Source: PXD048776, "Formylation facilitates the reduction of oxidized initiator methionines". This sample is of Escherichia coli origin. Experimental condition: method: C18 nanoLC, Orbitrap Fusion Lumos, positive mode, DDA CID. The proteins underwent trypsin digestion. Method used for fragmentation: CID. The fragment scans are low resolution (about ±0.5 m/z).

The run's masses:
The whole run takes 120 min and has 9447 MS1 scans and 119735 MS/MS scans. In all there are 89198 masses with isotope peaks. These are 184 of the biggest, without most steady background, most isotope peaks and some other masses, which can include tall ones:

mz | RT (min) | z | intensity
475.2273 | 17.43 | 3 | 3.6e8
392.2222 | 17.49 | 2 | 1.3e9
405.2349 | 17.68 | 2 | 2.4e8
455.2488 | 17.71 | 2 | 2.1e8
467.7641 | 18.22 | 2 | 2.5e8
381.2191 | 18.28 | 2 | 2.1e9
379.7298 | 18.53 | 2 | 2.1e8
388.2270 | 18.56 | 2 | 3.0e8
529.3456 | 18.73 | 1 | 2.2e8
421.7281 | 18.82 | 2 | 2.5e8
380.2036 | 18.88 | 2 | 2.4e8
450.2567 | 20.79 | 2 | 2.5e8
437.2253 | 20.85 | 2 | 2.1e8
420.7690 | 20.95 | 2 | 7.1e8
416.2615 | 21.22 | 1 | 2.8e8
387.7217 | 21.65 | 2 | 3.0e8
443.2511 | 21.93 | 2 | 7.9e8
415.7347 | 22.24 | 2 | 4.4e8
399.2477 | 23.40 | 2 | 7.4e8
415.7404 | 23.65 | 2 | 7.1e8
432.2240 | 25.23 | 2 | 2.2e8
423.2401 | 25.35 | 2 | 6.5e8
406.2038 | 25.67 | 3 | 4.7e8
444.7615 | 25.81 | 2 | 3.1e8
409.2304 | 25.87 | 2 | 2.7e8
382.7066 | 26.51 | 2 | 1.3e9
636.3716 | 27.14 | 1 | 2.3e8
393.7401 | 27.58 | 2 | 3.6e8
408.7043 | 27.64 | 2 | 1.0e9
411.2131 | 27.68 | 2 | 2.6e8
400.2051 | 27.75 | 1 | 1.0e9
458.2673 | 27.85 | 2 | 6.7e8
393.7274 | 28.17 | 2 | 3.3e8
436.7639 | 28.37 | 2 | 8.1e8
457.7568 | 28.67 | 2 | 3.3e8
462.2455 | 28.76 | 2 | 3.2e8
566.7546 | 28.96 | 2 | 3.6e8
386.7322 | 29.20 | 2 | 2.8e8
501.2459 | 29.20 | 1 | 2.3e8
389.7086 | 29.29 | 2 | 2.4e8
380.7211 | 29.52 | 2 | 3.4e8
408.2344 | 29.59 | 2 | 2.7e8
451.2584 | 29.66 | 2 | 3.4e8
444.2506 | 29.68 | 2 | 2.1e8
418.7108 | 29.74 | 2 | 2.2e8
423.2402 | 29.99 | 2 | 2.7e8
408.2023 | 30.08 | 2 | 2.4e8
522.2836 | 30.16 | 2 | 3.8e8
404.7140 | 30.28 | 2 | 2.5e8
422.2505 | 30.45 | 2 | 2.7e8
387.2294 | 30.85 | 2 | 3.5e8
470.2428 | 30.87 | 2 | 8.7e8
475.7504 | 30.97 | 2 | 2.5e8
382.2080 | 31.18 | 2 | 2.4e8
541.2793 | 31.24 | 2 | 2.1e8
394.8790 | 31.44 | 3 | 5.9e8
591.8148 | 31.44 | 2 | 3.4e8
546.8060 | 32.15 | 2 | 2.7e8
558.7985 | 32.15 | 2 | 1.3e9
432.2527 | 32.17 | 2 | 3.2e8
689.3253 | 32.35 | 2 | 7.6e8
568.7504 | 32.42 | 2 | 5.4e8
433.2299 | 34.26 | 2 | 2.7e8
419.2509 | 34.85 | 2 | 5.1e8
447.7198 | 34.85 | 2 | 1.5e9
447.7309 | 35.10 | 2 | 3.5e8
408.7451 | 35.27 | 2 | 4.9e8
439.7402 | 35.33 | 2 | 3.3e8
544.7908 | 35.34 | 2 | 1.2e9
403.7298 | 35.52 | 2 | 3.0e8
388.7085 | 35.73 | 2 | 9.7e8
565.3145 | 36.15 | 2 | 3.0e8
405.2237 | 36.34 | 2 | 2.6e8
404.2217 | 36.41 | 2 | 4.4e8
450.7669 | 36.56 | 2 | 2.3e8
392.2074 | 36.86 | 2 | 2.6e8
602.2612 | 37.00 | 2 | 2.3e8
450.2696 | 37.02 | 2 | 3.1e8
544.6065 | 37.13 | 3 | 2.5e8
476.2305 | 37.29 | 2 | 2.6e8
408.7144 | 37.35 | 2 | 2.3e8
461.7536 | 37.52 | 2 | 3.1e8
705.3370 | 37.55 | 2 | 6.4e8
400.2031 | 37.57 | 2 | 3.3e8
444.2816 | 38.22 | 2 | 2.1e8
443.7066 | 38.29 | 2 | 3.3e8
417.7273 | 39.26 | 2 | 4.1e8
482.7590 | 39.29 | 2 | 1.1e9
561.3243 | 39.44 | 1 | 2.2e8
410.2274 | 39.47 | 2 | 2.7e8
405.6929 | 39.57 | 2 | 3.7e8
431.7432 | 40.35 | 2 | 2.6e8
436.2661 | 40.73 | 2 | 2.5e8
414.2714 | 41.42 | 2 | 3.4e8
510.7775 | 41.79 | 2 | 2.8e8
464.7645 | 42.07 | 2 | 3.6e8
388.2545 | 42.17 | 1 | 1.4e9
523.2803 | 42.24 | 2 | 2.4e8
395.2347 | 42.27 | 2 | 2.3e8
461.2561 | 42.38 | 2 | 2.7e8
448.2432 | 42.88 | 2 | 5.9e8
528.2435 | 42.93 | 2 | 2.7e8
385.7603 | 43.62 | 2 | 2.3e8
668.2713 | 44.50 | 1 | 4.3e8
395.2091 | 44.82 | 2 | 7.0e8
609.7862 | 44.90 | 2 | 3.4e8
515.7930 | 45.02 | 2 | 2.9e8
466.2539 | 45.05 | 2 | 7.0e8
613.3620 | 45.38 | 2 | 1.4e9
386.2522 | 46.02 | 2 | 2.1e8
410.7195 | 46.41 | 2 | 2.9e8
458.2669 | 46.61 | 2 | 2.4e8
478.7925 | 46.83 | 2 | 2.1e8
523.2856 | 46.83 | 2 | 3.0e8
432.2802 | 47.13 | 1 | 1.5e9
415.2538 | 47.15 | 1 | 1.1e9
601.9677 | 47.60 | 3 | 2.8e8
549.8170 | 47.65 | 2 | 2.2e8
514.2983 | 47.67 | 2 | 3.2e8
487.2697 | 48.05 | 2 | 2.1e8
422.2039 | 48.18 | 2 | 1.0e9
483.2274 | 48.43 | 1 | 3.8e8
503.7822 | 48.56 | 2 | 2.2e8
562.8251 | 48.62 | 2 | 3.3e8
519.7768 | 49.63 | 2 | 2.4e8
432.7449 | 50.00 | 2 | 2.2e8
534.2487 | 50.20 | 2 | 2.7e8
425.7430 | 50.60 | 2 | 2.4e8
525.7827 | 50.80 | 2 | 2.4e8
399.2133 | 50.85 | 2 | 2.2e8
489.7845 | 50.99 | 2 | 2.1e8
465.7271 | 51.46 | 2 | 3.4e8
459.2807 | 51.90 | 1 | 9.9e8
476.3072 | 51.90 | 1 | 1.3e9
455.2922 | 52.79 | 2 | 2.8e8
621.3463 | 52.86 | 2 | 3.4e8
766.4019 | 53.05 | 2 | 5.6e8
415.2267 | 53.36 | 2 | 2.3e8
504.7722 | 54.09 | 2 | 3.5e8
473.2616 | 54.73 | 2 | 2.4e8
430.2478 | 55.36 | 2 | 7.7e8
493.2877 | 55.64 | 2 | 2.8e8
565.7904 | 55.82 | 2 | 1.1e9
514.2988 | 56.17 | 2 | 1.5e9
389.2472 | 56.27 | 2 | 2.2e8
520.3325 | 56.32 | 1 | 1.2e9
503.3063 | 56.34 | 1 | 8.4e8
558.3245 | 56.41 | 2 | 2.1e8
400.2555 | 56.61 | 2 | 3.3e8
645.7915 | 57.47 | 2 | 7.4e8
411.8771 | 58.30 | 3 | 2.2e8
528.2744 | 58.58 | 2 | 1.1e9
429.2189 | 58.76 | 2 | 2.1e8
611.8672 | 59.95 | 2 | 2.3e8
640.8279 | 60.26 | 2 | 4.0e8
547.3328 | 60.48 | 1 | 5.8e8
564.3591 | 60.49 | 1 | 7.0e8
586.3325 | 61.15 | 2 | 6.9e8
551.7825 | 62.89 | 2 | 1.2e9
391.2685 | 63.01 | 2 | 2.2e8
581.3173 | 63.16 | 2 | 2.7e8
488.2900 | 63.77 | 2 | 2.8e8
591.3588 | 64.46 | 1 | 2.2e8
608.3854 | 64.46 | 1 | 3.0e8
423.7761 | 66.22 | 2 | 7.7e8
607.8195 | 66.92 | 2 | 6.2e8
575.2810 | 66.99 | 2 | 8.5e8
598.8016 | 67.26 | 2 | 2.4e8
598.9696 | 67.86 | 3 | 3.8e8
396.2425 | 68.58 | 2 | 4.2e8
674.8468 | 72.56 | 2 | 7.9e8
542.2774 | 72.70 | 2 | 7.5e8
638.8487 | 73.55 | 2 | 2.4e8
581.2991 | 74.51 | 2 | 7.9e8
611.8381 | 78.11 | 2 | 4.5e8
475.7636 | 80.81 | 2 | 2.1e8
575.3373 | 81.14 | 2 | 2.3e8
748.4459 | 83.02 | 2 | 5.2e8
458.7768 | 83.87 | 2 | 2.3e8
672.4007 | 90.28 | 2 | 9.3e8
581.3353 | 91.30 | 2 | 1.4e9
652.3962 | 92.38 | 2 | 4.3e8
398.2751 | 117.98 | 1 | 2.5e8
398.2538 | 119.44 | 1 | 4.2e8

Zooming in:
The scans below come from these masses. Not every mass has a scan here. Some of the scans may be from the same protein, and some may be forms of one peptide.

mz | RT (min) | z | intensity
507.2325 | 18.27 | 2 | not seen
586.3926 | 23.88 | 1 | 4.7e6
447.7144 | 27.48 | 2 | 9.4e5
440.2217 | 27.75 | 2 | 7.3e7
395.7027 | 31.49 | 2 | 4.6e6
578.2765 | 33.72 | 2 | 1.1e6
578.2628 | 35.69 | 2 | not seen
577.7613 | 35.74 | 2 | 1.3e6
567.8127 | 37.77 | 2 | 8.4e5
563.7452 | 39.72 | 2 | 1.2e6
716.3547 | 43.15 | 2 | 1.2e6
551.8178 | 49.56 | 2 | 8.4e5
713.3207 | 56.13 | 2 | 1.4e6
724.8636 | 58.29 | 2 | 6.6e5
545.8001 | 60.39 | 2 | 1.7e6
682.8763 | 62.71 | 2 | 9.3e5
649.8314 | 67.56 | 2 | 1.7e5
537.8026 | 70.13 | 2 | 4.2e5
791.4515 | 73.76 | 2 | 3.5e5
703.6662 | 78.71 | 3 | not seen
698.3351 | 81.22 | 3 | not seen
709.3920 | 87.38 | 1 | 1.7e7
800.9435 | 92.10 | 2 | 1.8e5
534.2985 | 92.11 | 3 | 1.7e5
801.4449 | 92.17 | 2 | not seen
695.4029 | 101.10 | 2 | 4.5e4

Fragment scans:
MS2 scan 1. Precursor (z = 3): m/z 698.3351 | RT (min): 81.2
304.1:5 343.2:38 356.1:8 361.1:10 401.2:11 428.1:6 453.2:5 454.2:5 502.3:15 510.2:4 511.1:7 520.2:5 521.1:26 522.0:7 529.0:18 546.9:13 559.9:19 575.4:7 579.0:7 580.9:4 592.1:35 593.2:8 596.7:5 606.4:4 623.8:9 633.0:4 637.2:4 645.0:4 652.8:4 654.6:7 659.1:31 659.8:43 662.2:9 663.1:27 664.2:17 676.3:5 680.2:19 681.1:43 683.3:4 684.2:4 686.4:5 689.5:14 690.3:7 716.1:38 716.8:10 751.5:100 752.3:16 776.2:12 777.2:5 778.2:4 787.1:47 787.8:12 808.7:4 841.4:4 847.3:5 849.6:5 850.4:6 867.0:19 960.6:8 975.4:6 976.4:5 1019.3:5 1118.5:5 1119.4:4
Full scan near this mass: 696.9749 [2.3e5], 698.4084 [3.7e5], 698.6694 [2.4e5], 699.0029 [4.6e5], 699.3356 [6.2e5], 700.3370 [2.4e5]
Labelled peaks: 304.1 y(2) | 361.1 y(3) | 521.1 y(4) | 592.1 y(5) | 663.1 y(6) | 776.2 y(7) | 847.3 y(8) | 975.4 y(9) | 637.2 y(12)++ | 716.8 y(14)++ | 662.2 b(6) | 1019.3 b(10) | 510.2 b(10)++ | 1118.5 b(11) | 559.9 b(11)++ | 623.8 b(12)++ | 659.8 b(13)++ | 751.5 b(15)++ | 787.1 b(16)++ | 867.0 b(17)++ | 522.0 y(4) 13C | 593.2 y(5) 13C | 777.2 y(7) 13C
Likeliest peptide: LPSC[Carbamidomethyl]GFSAQAVQALAAC[Carbamidomethyl]GER - 0.99

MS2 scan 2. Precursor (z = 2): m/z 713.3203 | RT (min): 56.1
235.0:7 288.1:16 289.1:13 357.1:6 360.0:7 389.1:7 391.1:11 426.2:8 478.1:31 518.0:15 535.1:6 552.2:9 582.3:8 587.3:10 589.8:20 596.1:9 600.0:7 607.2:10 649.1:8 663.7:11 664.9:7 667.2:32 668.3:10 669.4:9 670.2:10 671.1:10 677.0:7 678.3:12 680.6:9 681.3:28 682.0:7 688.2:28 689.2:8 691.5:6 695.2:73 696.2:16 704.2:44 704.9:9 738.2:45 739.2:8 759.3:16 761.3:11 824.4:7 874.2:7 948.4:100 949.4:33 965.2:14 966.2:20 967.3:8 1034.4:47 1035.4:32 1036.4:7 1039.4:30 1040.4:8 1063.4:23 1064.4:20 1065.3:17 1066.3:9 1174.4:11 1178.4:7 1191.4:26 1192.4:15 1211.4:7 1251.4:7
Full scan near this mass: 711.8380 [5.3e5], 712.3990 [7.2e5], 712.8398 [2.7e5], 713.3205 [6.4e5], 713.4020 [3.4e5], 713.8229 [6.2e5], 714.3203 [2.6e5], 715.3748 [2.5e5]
Labelled peaks: 389.1 y(3) | 552.2 y(4) | 667.2 y(5) | 738.2 y(6) | 426.2 y(7)++ | 948.4 y(8) | 1063.4 y(9) | 1191.4 y(10) | 596.1 y(10)++ | 235.0 b(2) | 478.1 b(4) | 688.2 b(6) | 759.3 b(7) | 874.2 b(8) | 1251.4 b(11) | 535.1 y(4)-NH3 | 649.1 y(5)-H2O | 587.3 y(10)-H2O++ | 670.2 b(6)-H2O or y(11)++ | 704.2 precursor-H2O++ | 668.3 y(5) 13C | 689.2 b(6) 13C | 739.2 y(6) 13C | 949.4 y(8) 13C | 1192.4 y(10) 13C
Likeliest peptide: SM[Oxidation]QDPIADM[Dioxidation]LTR - 0.90

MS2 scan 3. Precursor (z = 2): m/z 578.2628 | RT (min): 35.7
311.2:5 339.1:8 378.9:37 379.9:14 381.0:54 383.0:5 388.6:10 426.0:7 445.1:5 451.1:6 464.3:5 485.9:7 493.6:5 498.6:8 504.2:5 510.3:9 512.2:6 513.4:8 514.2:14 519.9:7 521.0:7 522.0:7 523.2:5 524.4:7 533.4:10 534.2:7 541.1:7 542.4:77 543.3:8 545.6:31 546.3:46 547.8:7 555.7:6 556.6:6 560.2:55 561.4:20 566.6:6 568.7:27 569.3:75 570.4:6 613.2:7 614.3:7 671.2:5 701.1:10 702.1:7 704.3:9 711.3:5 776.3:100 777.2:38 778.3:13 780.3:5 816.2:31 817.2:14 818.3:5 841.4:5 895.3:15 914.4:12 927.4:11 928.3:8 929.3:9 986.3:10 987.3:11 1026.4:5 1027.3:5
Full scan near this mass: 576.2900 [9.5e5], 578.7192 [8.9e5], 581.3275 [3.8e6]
Labelled peaks: 701.1 y(5) | 816.2 y(6) | 929.3 y(7) | 986.3 y(8) | 542.4 y(9)++ | 339.1 b(4) | 533.4 y(9)-H2O++ | 311.2 a(4) | 568.7 precursor-H2O++
Likeliest peptide: APGLDDM[Oxidation]TYR as its M+1 isotope - 0.99

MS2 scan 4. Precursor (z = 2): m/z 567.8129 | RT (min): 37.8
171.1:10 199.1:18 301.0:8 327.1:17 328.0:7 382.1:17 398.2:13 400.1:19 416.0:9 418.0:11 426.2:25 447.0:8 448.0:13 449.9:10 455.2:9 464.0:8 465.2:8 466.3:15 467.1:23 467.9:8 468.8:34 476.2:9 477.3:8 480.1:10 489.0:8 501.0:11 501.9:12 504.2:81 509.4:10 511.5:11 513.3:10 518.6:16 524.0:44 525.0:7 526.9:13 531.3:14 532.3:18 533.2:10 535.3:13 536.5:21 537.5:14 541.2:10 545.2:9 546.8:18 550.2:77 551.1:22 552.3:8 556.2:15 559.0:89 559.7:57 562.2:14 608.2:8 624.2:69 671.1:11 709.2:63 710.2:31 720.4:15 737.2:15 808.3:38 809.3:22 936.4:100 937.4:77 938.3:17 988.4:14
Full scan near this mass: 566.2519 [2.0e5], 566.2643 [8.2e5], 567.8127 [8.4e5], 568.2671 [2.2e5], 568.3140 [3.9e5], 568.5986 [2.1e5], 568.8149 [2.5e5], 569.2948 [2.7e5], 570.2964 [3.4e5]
Labelled peaks: 480.1 y(4) | 608.2 y(5) | 709.2 y(6) | 808.3 y(7) | 936.4 y(9) | 468.8 y(9)++ | 199.1 b(2) | 327.1 b(4) | 426.2 b(5) | 988.4 b(10) | 171.1 a(2) | 398.2 a(5) | 559.0 precursor-H2O++ | 559.7 precursor-NH3++ | 710.2 y(6) 13C | 809.3 y(7) 13C | 937.4 y(9) 13C
Likeliest peptide: VVGAVTQM[Dioxidation]GLK - 0.90

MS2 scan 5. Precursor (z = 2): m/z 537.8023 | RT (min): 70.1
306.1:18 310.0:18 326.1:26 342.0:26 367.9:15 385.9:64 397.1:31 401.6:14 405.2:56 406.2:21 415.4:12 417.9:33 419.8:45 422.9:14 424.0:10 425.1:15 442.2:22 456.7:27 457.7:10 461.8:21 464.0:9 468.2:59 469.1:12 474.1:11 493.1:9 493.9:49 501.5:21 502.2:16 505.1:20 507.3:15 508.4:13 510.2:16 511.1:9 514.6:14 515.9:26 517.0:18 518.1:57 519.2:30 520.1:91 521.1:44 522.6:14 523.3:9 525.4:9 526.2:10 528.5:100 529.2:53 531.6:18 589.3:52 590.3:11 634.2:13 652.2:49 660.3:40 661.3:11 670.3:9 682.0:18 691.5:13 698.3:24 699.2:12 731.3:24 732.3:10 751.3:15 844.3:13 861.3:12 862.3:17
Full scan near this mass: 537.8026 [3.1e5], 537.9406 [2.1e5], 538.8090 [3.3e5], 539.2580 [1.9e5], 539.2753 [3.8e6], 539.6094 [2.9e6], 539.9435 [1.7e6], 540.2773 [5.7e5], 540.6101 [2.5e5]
Labelled peaks: 306.1 y(2) | 405.2 y(3) | 518.1 y(4) | 589.3 y(5) | 660.3 y(6) | 731.3 y(7) | 670.3 b(7) | 326.1 b(3)-H2O | 397.1 b(4)-H2O | 468.2 b(5)-H2O | 751.3 b(8)-H2O | 528.5 precursor-H2O++ | 406.2 y(3) 13C | 469.1 b(5)-H2O 13C | 590.3 y(5) 13C | 661.3 y(6) 13C | 732.3 y(7) 13C
Likeliest peptide: ETLAAAIVMR - 0.99

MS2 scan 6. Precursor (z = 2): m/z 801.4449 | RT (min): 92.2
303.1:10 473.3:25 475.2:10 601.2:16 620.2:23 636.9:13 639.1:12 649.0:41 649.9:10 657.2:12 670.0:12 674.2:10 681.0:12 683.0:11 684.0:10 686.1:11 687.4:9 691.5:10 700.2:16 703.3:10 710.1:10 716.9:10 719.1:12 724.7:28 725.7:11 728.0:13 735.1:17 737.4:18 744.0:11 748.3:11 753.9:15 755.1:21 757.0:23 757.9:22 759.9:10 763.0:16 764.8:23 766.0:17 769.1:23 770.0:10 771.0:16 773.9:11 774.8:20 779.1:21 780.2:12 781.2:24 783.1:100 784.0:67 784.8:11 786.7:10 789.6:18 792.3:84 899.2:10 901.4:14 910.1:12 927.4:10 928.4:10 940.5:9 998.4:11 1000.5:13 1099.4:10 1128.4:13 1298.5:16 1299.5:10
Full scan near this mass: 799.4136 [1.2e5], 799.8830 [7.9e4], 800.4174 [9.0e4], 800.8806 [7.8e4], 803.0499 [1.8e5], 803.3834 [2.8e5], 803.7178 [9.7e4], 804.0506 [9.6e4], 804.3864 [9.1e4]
Labelled peaks: 303.1 y(2) | 473.3 y(4) | 601.2 y(5) | 700.2 y(6) | 899.2 y(8) | 901.4 b(9) | 1000.5 b(10) | 1128.4 b(11) | 1298.5 b(13) | 1299.5 b(13) 13C
Likeliest peptide: AFAVAIEQAVQAVQR as its M+1 isotope - 0.99

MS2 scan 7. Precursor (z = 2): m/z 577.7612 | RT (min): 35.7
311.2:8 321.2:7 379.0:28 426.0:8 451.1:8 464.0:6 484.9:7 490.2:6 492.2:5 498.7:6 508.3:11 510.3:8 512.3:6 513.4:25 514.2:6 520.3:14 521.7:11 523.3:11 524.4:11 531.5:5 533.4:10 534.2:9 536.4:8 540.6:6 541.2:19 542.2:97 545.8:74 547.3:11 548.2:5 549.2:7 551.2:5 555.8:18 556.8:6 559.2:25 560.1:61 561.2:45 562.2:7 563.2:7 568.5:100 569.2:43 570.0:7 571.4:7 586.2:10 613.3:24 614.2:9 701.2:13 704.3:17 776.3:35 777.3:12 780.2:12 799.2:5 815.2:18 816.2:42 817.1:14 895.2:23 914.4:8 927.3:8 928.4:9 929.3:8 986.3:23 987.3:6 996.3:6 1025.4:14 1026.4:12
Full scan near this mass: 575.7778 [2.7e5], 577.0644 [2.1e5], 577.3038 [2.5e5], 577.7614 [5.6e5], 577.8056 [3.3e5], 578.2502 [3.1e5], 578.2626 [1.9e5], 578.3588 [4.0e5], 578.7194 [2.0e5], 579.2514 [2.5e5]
Labelled peaks: 586.2 y(4) | 701.2 y(5) | 816.2 y(6) | 929.3 y(7) | 986.3 y(8) | 542.2 y(9)++ | 551.2 b(6)-H2O | 311.2 a(4) | 568.5 precursor-H2O++ | 817.1 y(6) 13C | 987.3 y(8) 13C
Likeliest peptide: APGLDDM[Oxidation]TYR - 0.99

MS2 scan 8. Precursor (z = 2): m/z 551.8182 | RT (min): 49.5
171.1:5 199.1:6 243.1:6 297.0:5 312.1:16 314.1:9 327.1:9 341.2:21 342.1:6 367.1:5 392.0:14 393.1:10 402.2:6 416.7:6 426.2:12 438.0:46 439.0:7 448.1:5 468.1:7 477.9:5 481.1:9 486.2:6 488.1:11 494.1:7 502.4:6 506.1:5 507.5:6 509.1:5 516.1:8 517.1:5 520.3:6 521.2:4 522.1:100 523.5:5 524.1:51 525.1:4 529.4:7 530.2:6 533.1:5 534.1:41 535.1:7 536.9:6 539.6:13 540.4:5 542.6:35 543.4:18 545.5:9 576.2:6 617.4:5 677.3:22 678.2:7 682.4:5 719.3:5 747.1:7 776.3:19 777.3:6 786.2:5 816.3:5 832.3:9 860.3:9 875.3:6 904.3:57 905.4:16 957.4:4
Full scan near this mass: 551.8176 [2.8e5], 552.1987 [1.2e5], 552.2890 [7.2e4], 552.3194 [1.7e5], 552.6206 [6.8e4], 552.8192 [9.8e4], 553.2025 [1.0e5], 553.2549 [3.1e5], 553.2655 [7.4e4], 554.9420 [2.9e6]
Against scan 4, this peptide measures about 31.99 Da lighter. Shared peaks include scan 4's b(2), b(4) and b(5). Moved by the same mass: that scan's y(4) to 448.1, y(5) to 576.2, y(6) to 677.3, y(7) to 776.3, y(9) to 904.3.
Labelled peaks: 448.1 y(4) | 576.2 y(5) | 677.3 y(6) | 776.3 y(7) | 904.3 y(9) | 199.1 b(2) | 327.1 b(4) | 426.2 b(5) | 786.2 b(8) | 243.1 y(2)-NH3 | 509.1 b(6)-H2O | 171.1 a(2) | 542.6 precursor-H2O++ | 678.2 y(6) 13C | 777.3 y(7) 13C | 905.4 y(9) 13C
Likeliest peptide: VVGAVTQMGLK - 0.99

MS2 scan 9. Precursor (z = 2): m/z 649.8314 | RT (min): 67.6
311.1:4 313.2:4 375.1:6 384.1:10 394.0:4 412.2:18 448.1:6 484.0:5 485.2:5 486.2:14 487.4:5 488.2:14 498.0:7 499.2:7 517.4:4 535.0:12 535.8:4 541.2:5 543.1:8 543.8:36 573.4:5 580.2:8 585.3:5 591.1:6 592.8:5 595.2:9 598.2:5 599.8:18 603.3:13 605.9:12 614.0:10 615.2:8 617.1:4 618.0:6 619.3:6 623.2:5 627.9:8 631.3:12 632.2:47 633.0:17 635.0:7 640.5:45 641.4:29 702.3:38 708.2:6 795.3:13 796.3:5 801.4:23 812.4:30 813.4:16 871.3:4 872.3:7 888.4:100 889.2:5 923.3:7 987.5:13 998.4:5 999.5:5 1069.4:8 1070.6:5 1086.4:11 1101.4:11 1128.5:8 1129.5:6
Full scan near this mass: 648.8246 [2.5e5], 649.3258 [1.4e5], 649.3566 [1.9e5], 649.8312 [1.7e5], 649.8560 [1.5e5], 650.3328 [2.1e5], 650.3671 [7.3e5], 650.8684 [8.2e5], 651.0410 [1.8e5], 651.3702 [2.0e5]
Labelled peaks: 448.1 y(3) | 595.2 y(4) | 708.2 y(5) | 795.3 y(6) | 923.3 y(7) | 1086.4 y(8) | 543.8 y(8)++ | 591.1 b(5) | 1069.4 y(8)-NH3 | 486.2 b(4)-H2O | 640.5 precursor-H2O++ | 796.3 y(6) 13C | 1070.6 y(8)-NH3 13C
Likeliest peptide: LVYQSLM[Oxidation]WSR - 0.99

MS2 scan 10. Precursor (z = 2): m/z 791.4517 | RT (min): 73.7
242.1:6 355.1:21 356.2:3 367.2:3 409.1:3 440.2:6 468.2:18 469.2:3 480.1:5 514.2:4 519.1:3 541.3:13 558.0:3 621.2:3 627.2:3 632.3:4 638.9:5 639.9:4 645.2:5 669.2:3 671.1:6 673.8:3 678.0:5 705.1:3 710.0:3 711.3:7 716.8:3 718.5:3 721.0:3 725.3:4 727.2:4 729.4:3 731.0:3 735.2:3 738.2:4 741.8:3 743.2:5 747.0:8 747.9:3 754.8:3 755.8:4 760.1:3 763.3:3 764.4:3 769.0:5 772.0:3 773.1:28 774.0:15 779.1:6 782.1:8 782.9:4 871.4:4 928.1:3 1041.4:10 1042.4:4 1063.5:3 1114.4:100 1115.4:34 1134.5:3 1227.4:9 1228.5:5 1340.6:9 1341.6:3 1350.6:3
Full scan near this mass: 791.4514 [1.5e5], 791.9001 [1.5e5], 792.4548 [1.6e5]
Labelled peaks: 519.1 y(5) | 632.3 y(6) | 1114.4 y(11) | 1227.4 y(12) | 1340.6 y(13) | 242.1 b(2) | 355.1 b(3) | 468.2 b(4) | 1063.5 b(10) | 1134.5 b(11) | 440.2 a(4) | 782.1 precursor-H2O++ | 356.2 b(3) 13C | 469.2 b(4) 13C | 1115.4 y(11) 13C | 1228.5 y(12) 13C | 1341.6 y(13) 13C
Likeliest peptide: LQIIPAQSVIASDAR - 0.99

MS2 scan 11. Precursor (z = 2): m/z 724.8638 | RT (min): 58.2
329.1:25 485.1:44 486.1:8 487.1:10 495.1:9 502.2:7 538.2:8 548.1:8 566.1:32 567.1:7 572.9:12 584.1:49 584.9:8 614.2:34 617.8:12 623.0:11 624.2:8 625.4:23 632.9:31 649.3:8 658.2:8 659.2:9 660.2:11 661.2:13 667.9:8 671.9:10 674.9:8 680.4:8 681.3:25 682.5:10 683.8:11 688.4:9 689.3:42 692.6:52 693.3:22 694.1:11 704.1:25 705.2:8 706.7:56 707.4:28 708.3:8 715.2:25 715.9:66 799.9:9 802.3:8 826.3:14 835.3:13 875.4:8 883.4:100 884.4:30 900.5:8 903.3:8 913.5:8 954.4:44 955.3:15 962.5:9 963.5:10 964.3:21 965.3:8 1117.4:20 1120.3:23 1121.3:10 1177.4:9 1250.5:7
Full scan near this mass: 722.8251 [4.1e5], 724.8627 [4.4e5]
Labelled peaks: 329.1 y(3) | 485.1 y(5) | 614.2 y(6) | 826.3 y(8) | 883.4 y(9) | 954.4 y(10) | 1117.4 y(11) | 632.9 y(12)++ | 681.3 y(13)++ | 495.1 b(4) | 566.1 b(5) | 623.0 b(6) | 835.3 b(8) | 964.3 b(9) | 1120.3 b(11) | 1177.4 b(12) | 548.1 b(5)-H2O | 704.1 b(7)-H2O | 715.9 precursor-H2O++ | 486.1 y(5) 13C | 567.1 b(5) 13C | 884.4 y(9) 13C | 955.3 y(10) 13C | 965.3 b(9) 13C | 1121.3 b(11) 13C
Likeliest peptide: SPM[Oxidation]YAGVIEGVGPR - 0.99

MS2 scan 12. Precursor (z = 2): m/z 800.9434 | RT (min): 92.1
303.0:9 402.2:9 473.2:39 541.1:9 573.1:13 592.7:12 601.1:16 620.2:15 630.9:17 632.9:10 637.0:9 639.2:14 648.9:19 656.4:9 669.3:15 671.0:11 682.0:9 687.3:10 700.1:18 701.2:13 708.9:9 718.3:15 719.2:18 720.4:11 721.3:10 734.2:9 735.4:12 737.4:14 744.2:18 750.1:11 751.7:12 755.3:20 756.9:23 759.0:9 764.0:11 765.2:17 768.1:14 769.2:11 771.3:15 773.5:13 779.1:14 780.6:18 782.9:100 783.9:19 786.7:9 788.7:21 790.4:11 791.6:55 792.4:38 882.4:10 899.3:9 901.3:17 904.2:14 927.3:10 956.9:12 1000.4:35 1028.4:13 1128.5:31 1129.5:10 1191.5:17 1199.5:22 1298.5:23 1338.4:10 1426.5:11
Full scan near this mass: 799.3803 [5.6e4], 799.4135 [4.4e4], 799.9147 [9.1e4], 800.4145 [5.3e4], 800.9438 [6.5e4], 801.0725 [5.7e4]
Labelled peaks: 303.0 y(2) | 402.2 y(3) | 473.2 y(4) | 601.1 y(5) | 771.3 y(7) | 899.3 y(8) | 1028.4 y(9) | 656.4 y(12)++ | 573.1 b(6) | 901.3 b(9) | 1000.4 b(10) | 1128.5 b(11) | 1199.5 b(12) | 1298.5 b(13) | 1426.5 b(14) | 791.6 precursor-H2O++ | 1129.5 b(11) 13C
Likeliest peptide: AFAVAIEQAVQAVQR - 0.99

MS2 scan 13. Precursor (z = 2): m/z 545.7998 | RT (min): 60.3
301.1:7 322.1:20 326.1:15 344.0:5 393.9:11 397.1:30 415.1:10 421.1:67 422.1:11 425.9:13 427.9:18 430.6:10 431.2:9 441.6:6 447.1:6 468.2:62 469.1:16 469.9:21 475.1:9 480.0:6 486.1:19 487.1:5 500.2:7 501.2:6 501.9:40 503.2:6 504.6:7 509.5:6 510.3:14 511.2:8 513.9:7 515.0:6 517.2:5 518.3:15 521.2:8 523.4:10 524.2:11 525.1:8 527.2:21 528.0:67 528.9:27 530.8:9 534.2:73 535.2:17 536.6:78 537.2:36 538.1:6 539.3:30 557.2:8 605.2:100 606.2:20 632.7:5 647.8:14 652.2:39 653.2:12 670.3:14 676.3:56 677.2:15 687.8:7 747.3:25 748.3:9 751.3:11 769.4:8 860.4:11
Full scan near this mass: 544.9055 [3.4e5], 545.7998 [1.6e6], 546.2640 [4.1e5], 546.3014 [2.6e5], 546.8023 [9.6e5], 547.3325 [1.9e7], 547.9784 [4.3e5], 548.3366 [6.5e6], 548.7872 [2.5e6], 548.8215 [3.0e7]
Against scan 5, this peptide measures about 16.00 Da heavier. Shared peaks include that scan's b(7). Shifted by that mass: that scan's y(2) to 322.1, y(3) to 421.1, y(4) to 534.2, y(5) to 605.2, y(6) to 676.3.
Labelled peaks: 322.1 y(2) | 421.1 y(3) | 534.2 y(4) | 605.2 y(5) | 676.3 y(6) | 747.3 y(7) | 860.4 y(8) | 430.6 y(8)++ | 344.0 b(3) | 415.1 b(4) | 486.1 b(5) | 557.2 b(6) | 670.3 b(7) | 769.4 b(8) | 517.2 y(4)-NH3 | 326.1 b(3)-H2O | 397.1 b(4)-H2O | 468.2 b(5)-H2O | 652.2 b(7)-H2O | 751.3 b(8)-H2O | 536.6 precursor-H2O++ | 422.1 y(3) 13C | 469.1 b(5)-H2O 13C | 487.1 b(5) 13C | 535.2 y(4) 13C | 606.2 y(5) 13C | 653.2 b(7)-H2O 13C | 677.2 y(6) 13C | 748.3 y(7) 13C
Likeliest peptide: ETLAAAIVM[Oxidation]R - 0.99

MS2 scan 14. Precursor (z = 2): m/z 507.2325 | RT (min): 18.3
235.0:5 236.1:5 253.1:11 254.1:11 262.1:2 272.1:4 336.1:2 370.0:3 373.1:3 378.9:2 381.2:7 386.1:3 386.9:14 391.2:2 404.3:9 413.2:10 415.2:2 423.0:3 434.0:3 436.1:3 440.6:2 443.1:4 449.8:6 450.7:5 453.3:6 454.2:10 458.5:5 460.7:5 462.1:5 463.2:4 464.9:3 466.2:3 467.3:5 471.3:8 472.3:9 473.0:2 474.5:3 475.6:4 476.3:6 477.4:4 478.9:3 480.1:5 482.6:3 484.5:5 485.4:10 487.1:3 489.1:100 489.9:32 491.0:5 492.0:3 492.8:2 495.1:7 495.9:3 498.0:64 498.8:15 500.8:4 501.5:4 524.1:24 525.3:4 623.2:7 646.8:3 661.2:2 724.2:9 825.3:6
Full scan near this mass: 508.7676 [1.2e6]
Labelled peaks: 524.1 y(4) | 623.2 y(5) | 724.2 y(6) | 825.3 y(7) | 413.2 y(7)++ | 404.3 y(7)-H2O++ | 272.1 b(3)-H2O | 373.1 b(4)-H2O | 472.3 b(5)-H2O | 498.0 precursor-H2O++ | 525.3 y(4) 13C
Likeliest peptide: STTTVDM[Oxidation]SR - 0.99

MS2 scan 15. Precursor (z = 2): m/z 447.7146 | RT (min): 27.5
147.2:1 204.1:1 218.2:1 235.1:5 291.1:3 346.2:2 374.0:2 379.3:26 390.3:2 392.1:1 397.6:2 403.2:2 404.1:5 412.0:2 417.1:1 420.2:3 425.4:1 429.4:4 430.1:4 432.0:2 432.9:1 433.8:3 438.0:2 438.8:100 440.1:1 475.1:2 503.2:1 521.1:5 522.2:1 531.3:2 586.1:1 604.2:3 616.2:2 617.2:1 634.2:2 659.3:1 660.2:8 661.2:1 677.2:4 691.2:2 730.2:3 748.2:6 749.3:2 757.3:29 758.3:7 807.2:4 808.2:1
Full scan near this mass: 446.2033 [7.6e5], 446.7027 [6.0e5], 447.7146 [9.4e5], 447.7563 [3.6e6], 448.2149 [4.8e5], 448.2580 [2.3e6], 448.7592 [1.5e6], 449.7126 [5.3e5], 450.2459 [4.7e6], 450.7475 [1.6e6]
Labelled peaks: 616.2 y(6) | 677.2 b(6) | 748.2 b(7) | 374.0 b(3)-H2O | 730.2 b(7)-H2O | 438.8 precursor-H2O++ | 617.2 y(6) 13C | 749.3 b(7) 13C
Likeliest peptide: M[Dioxidation]DLDGLAK - 0.45

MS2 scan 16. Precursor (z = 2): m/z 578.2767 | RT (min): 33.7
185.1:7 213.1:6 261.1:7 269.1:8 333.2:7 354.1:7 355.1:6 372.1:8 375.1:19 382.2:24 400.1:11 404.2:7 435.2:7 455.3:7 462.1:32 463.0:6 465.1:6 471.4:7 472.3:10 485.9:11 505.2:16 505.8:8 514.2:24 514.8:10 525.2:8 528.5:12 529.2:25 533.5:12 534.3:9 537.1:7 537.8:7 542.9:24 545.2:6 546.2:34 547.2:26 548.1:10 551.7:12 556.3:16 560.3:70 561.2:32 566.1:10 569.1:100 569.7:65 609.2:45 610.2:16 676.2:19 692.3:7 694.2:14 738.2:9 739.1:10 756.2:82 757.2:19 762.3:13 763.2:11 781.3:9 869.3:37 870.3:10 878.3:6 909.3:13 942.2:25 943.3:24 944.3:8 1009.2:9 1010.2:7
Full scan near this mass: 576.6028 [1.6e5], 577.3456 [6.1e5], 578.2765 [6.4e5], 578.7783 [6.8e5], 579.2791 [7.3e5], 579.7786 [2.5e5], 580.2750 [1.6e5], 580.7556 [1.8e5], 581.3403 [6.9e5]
Labelled peaks: 261.1 y(2) | 375.1 y(3) | 462.1 y(4) | 609.2 y(5) | 756.2 y(6) | 869.3 y(7) | 435.2 y(7)++ | 485.9 y(8)++ | 514.2 y(9)++ | 542.9 y(10)++ | 400.1 b(5) | 694.2 b(7) | 781.3 b(8) | 269.1 b(4)-H2O | 382.2 b(5)-H2O | 529.2 b(6)-H2O | 676.2 b(7)-H2O | 878.3 b(9)-NH3 | 372.1 a(5) | 569.1 precursor-H2O++ | 463.0 y(4) 13C | 610.2 y(5) 13C | 757.2 y(6) 13C | 870.3 y(7) 13C
Likeliest peptide: AGGTIM[Oxidation]FSNNK - 0.99

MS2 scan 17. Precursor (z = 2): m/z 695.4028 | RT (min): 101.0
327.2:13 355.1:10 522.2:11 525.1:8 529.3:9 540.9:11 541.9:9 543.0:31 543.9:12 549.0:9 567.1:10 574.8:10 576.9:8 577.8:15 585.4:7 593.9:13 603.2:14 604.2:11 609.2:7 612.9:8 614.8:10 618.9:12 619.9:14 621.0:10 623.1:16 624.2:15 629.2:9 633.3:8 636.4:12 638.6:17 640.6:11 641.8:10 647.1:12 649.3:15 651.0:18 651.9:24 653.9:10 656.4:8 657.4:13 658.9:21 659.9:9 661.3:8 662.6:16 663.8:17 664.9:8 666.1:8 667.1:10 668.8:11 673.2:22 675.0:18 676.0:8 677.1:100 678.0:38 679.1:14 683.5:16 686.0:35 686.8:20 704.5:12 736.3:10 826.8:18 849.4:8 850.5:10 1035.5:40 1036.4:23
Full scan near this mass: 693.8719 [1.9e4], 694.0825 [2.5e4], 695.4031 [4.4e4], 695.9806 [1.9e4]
Labelled peaks: 522.2 y(4) | 736.3 y(6) | 849.4 y(7) | 1035.5 y(9) | 355.1 b(4) | 636.4 b(7)-H2O | 850.5 b(9)-H2O | 327.2 a(4) | 686.0 precursor-H2O++ | 1036.4 y(9) 13C
Likeliest peptide: LAGIGELITFEVK - 0.99

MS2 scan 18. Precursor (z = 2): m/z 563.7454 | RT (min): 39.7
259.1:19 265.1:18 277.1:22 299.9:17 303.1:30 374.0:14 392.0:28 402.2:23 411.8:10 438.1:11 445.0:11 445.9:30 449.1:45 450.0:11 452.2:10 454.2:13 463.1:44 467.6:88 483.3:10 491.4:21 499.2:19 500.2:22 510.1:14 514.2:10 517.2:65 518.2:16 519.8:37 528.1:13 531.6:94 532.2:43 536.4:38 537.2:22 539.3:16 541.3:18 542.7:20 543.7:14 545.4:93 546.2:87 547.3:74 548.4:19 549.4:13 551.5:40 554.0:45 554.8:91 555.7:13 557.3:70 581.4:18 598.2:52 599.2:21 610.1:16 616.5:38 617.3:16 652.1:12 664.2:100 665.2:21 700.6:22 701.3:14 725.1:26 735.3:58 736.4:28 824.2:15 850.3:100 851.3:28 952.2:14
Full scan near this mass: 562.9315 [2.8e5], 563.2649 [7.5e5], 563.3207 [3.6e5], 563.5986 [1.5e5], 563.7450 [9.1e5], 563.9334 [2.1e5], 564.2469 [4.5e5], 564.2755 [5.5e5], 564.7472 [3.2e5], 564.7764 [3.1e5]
Labelled peaks: 303.1 y(2) | 402.2 y(3) | 517.2 y(4) | 664.2 y(5) | 735.3 y(6) | 850.3 y(7) | 277.1 b(2) | 392.0 b(3) | 463.1 b(4) | 610.1 b(5) | 725.1 b(6) | 824.2 b(7) | 952.2 b(8) | 499.2 y(4)-H2O | 374.0 b(3)-H2O | 445.0 b(4)-H2O | 259.1 b(2)-H2O or y(4)++ | 554.8 precursor-H2O++ | 518.2 y(4) 13C | 665.2 y(5) 13C | 736.4 y(6) 13C | 851.3 y(7) 13C
Likeliest peptide: M[Oxidation]EDAFDVQR - 0.99

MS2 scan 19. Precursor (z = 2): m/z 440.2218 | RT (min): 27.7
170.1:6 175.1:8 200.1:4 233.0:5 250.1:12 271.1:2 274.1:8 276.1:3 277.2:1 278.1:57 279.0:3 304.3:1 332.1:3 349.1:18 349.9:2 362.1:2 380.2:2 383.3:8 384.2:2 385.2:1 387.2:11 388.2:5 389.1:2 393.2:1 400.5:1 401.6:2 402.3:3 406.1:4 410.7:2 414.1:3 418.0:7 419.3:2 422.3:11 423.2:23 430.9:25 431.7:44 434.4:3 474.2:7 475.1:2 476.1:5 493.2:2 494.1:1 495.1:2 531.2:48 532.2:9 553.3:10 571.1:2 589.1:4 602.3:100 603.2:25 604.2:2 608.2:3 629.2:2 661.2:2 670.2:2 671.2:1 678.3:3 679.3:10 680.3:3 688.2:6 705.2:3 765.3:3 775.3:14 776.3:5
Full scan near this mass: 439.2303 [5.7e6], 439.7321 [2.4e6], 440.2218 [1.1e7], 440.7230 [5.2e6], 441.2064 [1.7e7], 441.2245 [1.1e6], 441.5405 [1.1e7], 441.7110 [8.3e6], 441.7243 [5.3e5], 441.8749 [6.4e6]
Labelled peaks: 175.1 y(1) | 274.1 y(2) | 387.2 y(3) | 474.2 y(4) | 531.2 y(5) | 602.3 y(6) | 765.3 y(7) | 383.3 y(7)++ | 278.1 b(2) | 349.1 b(3) | 406.1 b(4) | 493.2 b(5) | 705.2 b(7) | 332.1 b(3)-NH3 | 476.1 b(5)-NH3 | 589.1 b(6)-NH3 | 688.2 b(7)-NH3 | 250.1 a(2) | 431.7 precursor-H2O++ | 532.2 y(5) 13C | 603.2 y(6) 13C
Likeliest peptide: NM[Dioxidation]AGSLVR - 0.90

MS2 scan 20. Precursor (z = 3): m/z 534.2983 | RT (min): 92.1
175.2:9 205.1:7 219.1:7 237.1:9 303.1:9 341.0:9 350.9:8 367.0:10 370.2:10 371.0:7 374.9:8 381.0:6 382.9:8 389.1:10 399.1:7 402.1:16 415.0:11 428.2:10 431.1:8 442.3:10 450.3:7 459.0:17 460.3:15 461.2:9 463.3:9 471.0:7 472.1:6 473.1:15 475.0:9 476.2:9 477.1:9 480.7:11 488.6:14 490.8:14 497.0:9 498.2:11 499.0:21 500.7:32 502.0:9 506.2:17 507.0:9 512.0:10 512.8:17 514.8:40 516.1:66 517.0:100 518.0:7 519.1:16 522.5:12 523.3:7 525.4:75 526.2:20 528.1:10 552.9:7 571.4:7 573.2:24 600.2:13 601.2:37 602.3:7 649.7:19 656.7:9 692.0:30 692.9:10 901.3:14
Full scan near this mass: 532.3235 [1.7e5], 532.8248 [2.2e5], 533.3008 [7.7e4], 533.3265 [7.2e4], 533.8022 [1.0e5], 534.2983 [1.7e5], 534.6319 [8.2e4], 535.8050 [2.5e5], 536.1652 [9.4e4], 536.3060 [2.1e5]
The same neutral mass as scan 12, at another charge and at about the same time. The peaks in common include scan 12's b(6), b(9), y(2), y(3), y(4), y(5) and y(12)++.
Labelled peaks: 175.2 y(1) | 303.1 y(2) | 402.1 y(3) | 473.1 y(4) | 237.1 y(4)++ | 601.2 y(5) | 450.3 y(8)++ | 514.8 y(9)++ | 571.4 y(10)++ | 656.7 y(12)++ | 692.0 y(13)++ | 219.1 b(2) | 389.1 b(4) | 573.2 b(6) | 901.3 b(9) | 500.7 b(10)++ | 600.2 b(12)++ | 649.7 b(13)++ | 602.3 y(5) 13C
Likeliest peptide: AFAVAIEQAVQAVQR - 0.99

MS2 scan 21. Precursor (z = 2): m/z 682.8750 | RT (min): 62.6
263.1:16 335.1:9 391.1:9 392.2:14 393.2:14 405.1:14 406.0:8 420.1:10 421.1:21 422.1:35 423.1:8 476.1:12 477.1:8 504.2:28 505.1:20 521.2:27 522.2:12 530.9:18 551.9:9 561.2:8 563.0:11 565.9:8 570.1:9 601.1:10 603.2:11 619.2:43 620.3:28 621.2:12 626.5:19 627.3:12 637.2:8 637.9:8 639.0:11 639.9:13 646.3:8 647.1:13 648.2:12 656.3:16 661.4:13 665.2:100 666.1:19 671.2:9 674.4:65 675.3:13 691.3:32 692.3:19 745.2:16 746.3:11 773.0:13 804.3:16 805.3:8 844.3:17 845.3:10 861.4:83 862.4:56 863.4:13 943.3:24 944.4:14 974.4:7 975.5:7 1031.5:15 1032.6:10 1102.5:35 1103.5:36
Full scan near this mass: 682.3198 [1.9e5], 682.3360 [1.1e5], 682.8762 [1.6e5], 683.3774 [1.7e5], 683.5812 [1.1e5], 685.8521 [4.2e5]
Labelled peaks: 335.1 y(3) | 422.1 y(4) | 521.2 y(5) | 620.3 y(6) | 691.3 y(7) | 804.3 y(8) | 861.4 y(9) | 974.4 y(10) | 1031.5 y(11) | 1102.5 y(12) | 551.9 y(12)++ | 263.1 b(2) | 391.1 b(4) | 504.2 b(5) | 561.2 b(6) | 745.2 b(8) | 844.3 b(9) | 943.3 b(10) | 405.1 y(4)-NH3 | 603.2 y(6)-NH3 | 656.3 b(7)-H2O | 476.1 a(5) | 646.3 a(7) | 423.1 y(4) 13C | 522.2 y(5) 13C | 621.2 y(6) 13C | 805.3 y(8) 13C | 845.3 b(9) 13C | 862.4 y(9) 13C | 944.4 b(10) 13C | 1032.6 y(11) 13C
Likeliest peptide: VM[Dioxidation]AGLGIAVVSTSK - 0.90

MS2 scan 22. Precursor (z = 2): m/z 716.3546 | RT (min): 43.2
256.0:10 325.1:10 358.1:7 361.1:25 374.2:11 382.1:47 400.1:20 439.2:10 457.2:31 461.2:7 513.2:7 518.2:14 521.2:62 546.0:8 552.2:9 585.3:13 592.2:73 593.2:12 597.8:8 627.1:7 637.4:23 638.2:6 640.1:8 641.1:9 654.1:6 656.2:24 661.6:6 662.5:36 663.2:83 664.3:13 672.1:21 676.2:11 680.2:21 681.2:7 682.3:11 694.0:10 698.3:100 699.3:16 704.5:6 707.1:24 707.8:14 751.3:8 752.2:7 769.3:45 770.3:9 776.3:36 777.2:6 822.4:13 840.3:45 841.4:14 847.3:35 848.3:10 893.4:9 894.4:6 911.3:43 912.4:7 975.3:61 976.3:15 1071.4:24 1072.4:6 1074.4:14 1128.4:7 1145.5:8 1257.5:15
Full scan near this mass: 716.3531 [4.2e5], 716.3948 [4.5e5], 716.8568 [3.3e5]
Relative to scan 1, this peptide measures about 661.29 Da lighter. The peaks in common include that scan's y(3), y(4), y(5), y(6), y(7), y(8), y(9) and y(12)++. Shifted by that mass: scan 1's b(10) to 358.1 (b(4) here), b(11) to 457.2 (b(5) here).
Labelled peaks: 361.1 y(3) | 521.2 y(4) | 592.2 y(5) | 663.2 y(6) | 776.3 y(7) | 847.3 y(8) | 975.3 y(9) | 1074.4 y(10) | 1145.5 y(11) | 637.4 y(12)++ | 358.1 b(4) | 457.2 b(5) | 585.3 b(6) | 656.2 b(7) | 769.3 b(8) | 840.3 b(9) | 911.3 b(10) | 1071.4 b(11) | 1257.5 b(13) | 439.2 b(5)-H2O | 751.3 b(8)-H2O | 822.4 b(9)-H2O | 893.4 b(10)-H2O | 707.1 precursor-H2O++ | 593.2 y(5) 13C | 664.3 y(6) 13C | 770.3 b(8) 13C | 777.2 y(7) 13C | 841.4 b(9) 13C | 848.3 y(8) 13C | 912.4 b(10) 13C | 976.3 y(9) 13C | 1072.4 b(11) 13C
Likeliest peptide: SAQAVQALAAC[Carbamidomethyl]GER - 0.99

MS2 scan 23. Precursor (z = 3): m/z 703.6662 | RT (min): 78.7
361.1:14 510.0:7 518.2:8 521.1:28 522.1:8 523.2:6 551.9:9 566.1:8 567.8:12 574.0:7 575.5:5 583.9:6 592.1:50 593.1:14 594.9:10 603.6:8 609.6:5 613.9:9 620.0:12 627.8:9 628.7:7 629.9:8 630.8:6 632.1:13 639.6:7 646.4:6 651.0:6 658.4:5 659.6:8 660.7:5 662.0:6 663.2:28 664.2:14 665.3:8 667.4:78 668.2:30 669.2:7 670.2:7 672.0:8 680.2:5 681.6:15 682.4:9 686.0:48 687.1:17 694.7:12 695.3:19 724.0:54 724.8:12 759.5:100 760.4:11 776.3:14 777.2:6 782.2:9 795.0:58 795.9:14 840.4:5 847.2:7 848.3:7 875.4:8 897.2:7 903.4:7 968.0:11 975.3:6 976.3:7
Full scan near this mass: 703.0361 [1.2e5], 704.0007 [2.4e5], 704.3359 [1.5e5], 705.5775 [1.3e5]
Labelled peaks: no assignments
Likeliest peptide: no reliable match

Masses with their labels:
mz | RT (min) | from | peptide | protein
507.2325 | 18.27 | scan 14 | STTTVDM[Oxidation]SR | rlmL
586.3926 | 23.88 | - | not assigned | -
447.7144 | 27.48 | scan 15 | M[Dioxidation]DLDGLAK (only a guess) | rlmL, if the peptide is right
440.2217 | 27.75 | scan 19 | NM[Dioxidation]AGSLVR | rplQ
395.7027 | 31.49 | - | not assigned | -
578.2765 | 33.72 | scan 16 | AGGTIM[Oxidation]FSNNK | rlmL
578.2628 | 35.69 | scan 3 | APGLDDM[Oxidation]TYR as its M+1 isotope | uppP
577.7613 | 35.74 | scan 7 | APGLDDM[Oxidation]TYR | uppP
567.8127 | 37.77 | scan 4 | VVGAVTQM[Dioxidation]GLK | mnmG
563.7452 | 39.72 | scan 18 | M[Oxidation]EDAFDVQR | rlmL
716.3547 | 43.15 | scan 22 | SAQAVQALAAC[Carbamidomethyl]GER | grxD
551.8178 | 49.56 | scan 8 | VVGAVTQMGLK | mnmG
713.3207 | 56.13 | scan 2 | SM[Oxidation]QDPIADM[Dioxidation]LTR | rpsH
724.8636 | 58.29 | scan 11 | SPM[Oxidation]YAGVIEGVGPR | mnmG
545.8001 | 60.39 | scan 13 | ETLAAAIVM[Oxidation]R | rlmL
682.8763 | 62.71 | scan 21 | VM[Dioxidation]AGLGIAVVSTSK | rpsH
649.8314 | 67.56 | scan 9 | LVYQSLM[Oxidation]WSR | rlmL
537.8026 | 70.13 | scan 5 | ETLAAAIVMR | rlmL
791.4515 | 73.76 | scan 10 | LQIIPAQSVIASDAR | plsX
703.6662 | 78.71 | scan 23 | not assigned | -
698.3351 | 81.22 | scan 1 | LPSC[Carbamidomethyl]GFSAQAVQALAAC[Carbamidomethyl]GER | grxD
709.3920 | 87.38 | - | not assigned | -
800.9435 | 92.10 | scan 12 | AFAVAIEQAVQAVQR | plsX
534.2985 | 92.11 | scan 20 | AFAVAIEQAVQAVQR | plsX
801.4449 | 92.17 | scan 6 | AFAVAIEQAVQAVQR as its M+1 isotope | plsX
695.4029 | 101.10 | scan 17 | LAGIGELITFEVK | rlmL

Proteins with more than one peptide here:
- Scans 1 and 22: 2 peptides of Glutaredoxin 4 (grxD, P0AC71). These scans cover residues 27-46 of its 115 residues.
- Scans 2 and 21: 2 peptides of Small ribosomal subunit protein uS8 (rpsH, P0A7W9). These scans cover residues 2-13 and 95-108 of its 130 residues.
- Scans 4, 8 and 11: 2 peptides of tRNA uridine 5-carboxymethylaminomethyl modification enzyme MnmG (mnmG, Q8XAY0). These scans cover residues 135-145 and 262-275 of its 629 residues.
- Scans 5, 9, 13, 14, 16, 17 and 18: 6 peptides of Ribosomal RNA large subunit methyltransferase K/L (rlmL, P75864). These scans cover residues 43-52, 175-184, 277-289, 563-571, 625-633 and 648-658 of its 702 residues. Scan 15 may belong here too.
- Scans 6, 10, 12 and 20: 2 peptides of Phosphate acyltransferase (plsX, P65737). These scans cover residues 60-74 and 312-326 of its 356 residues.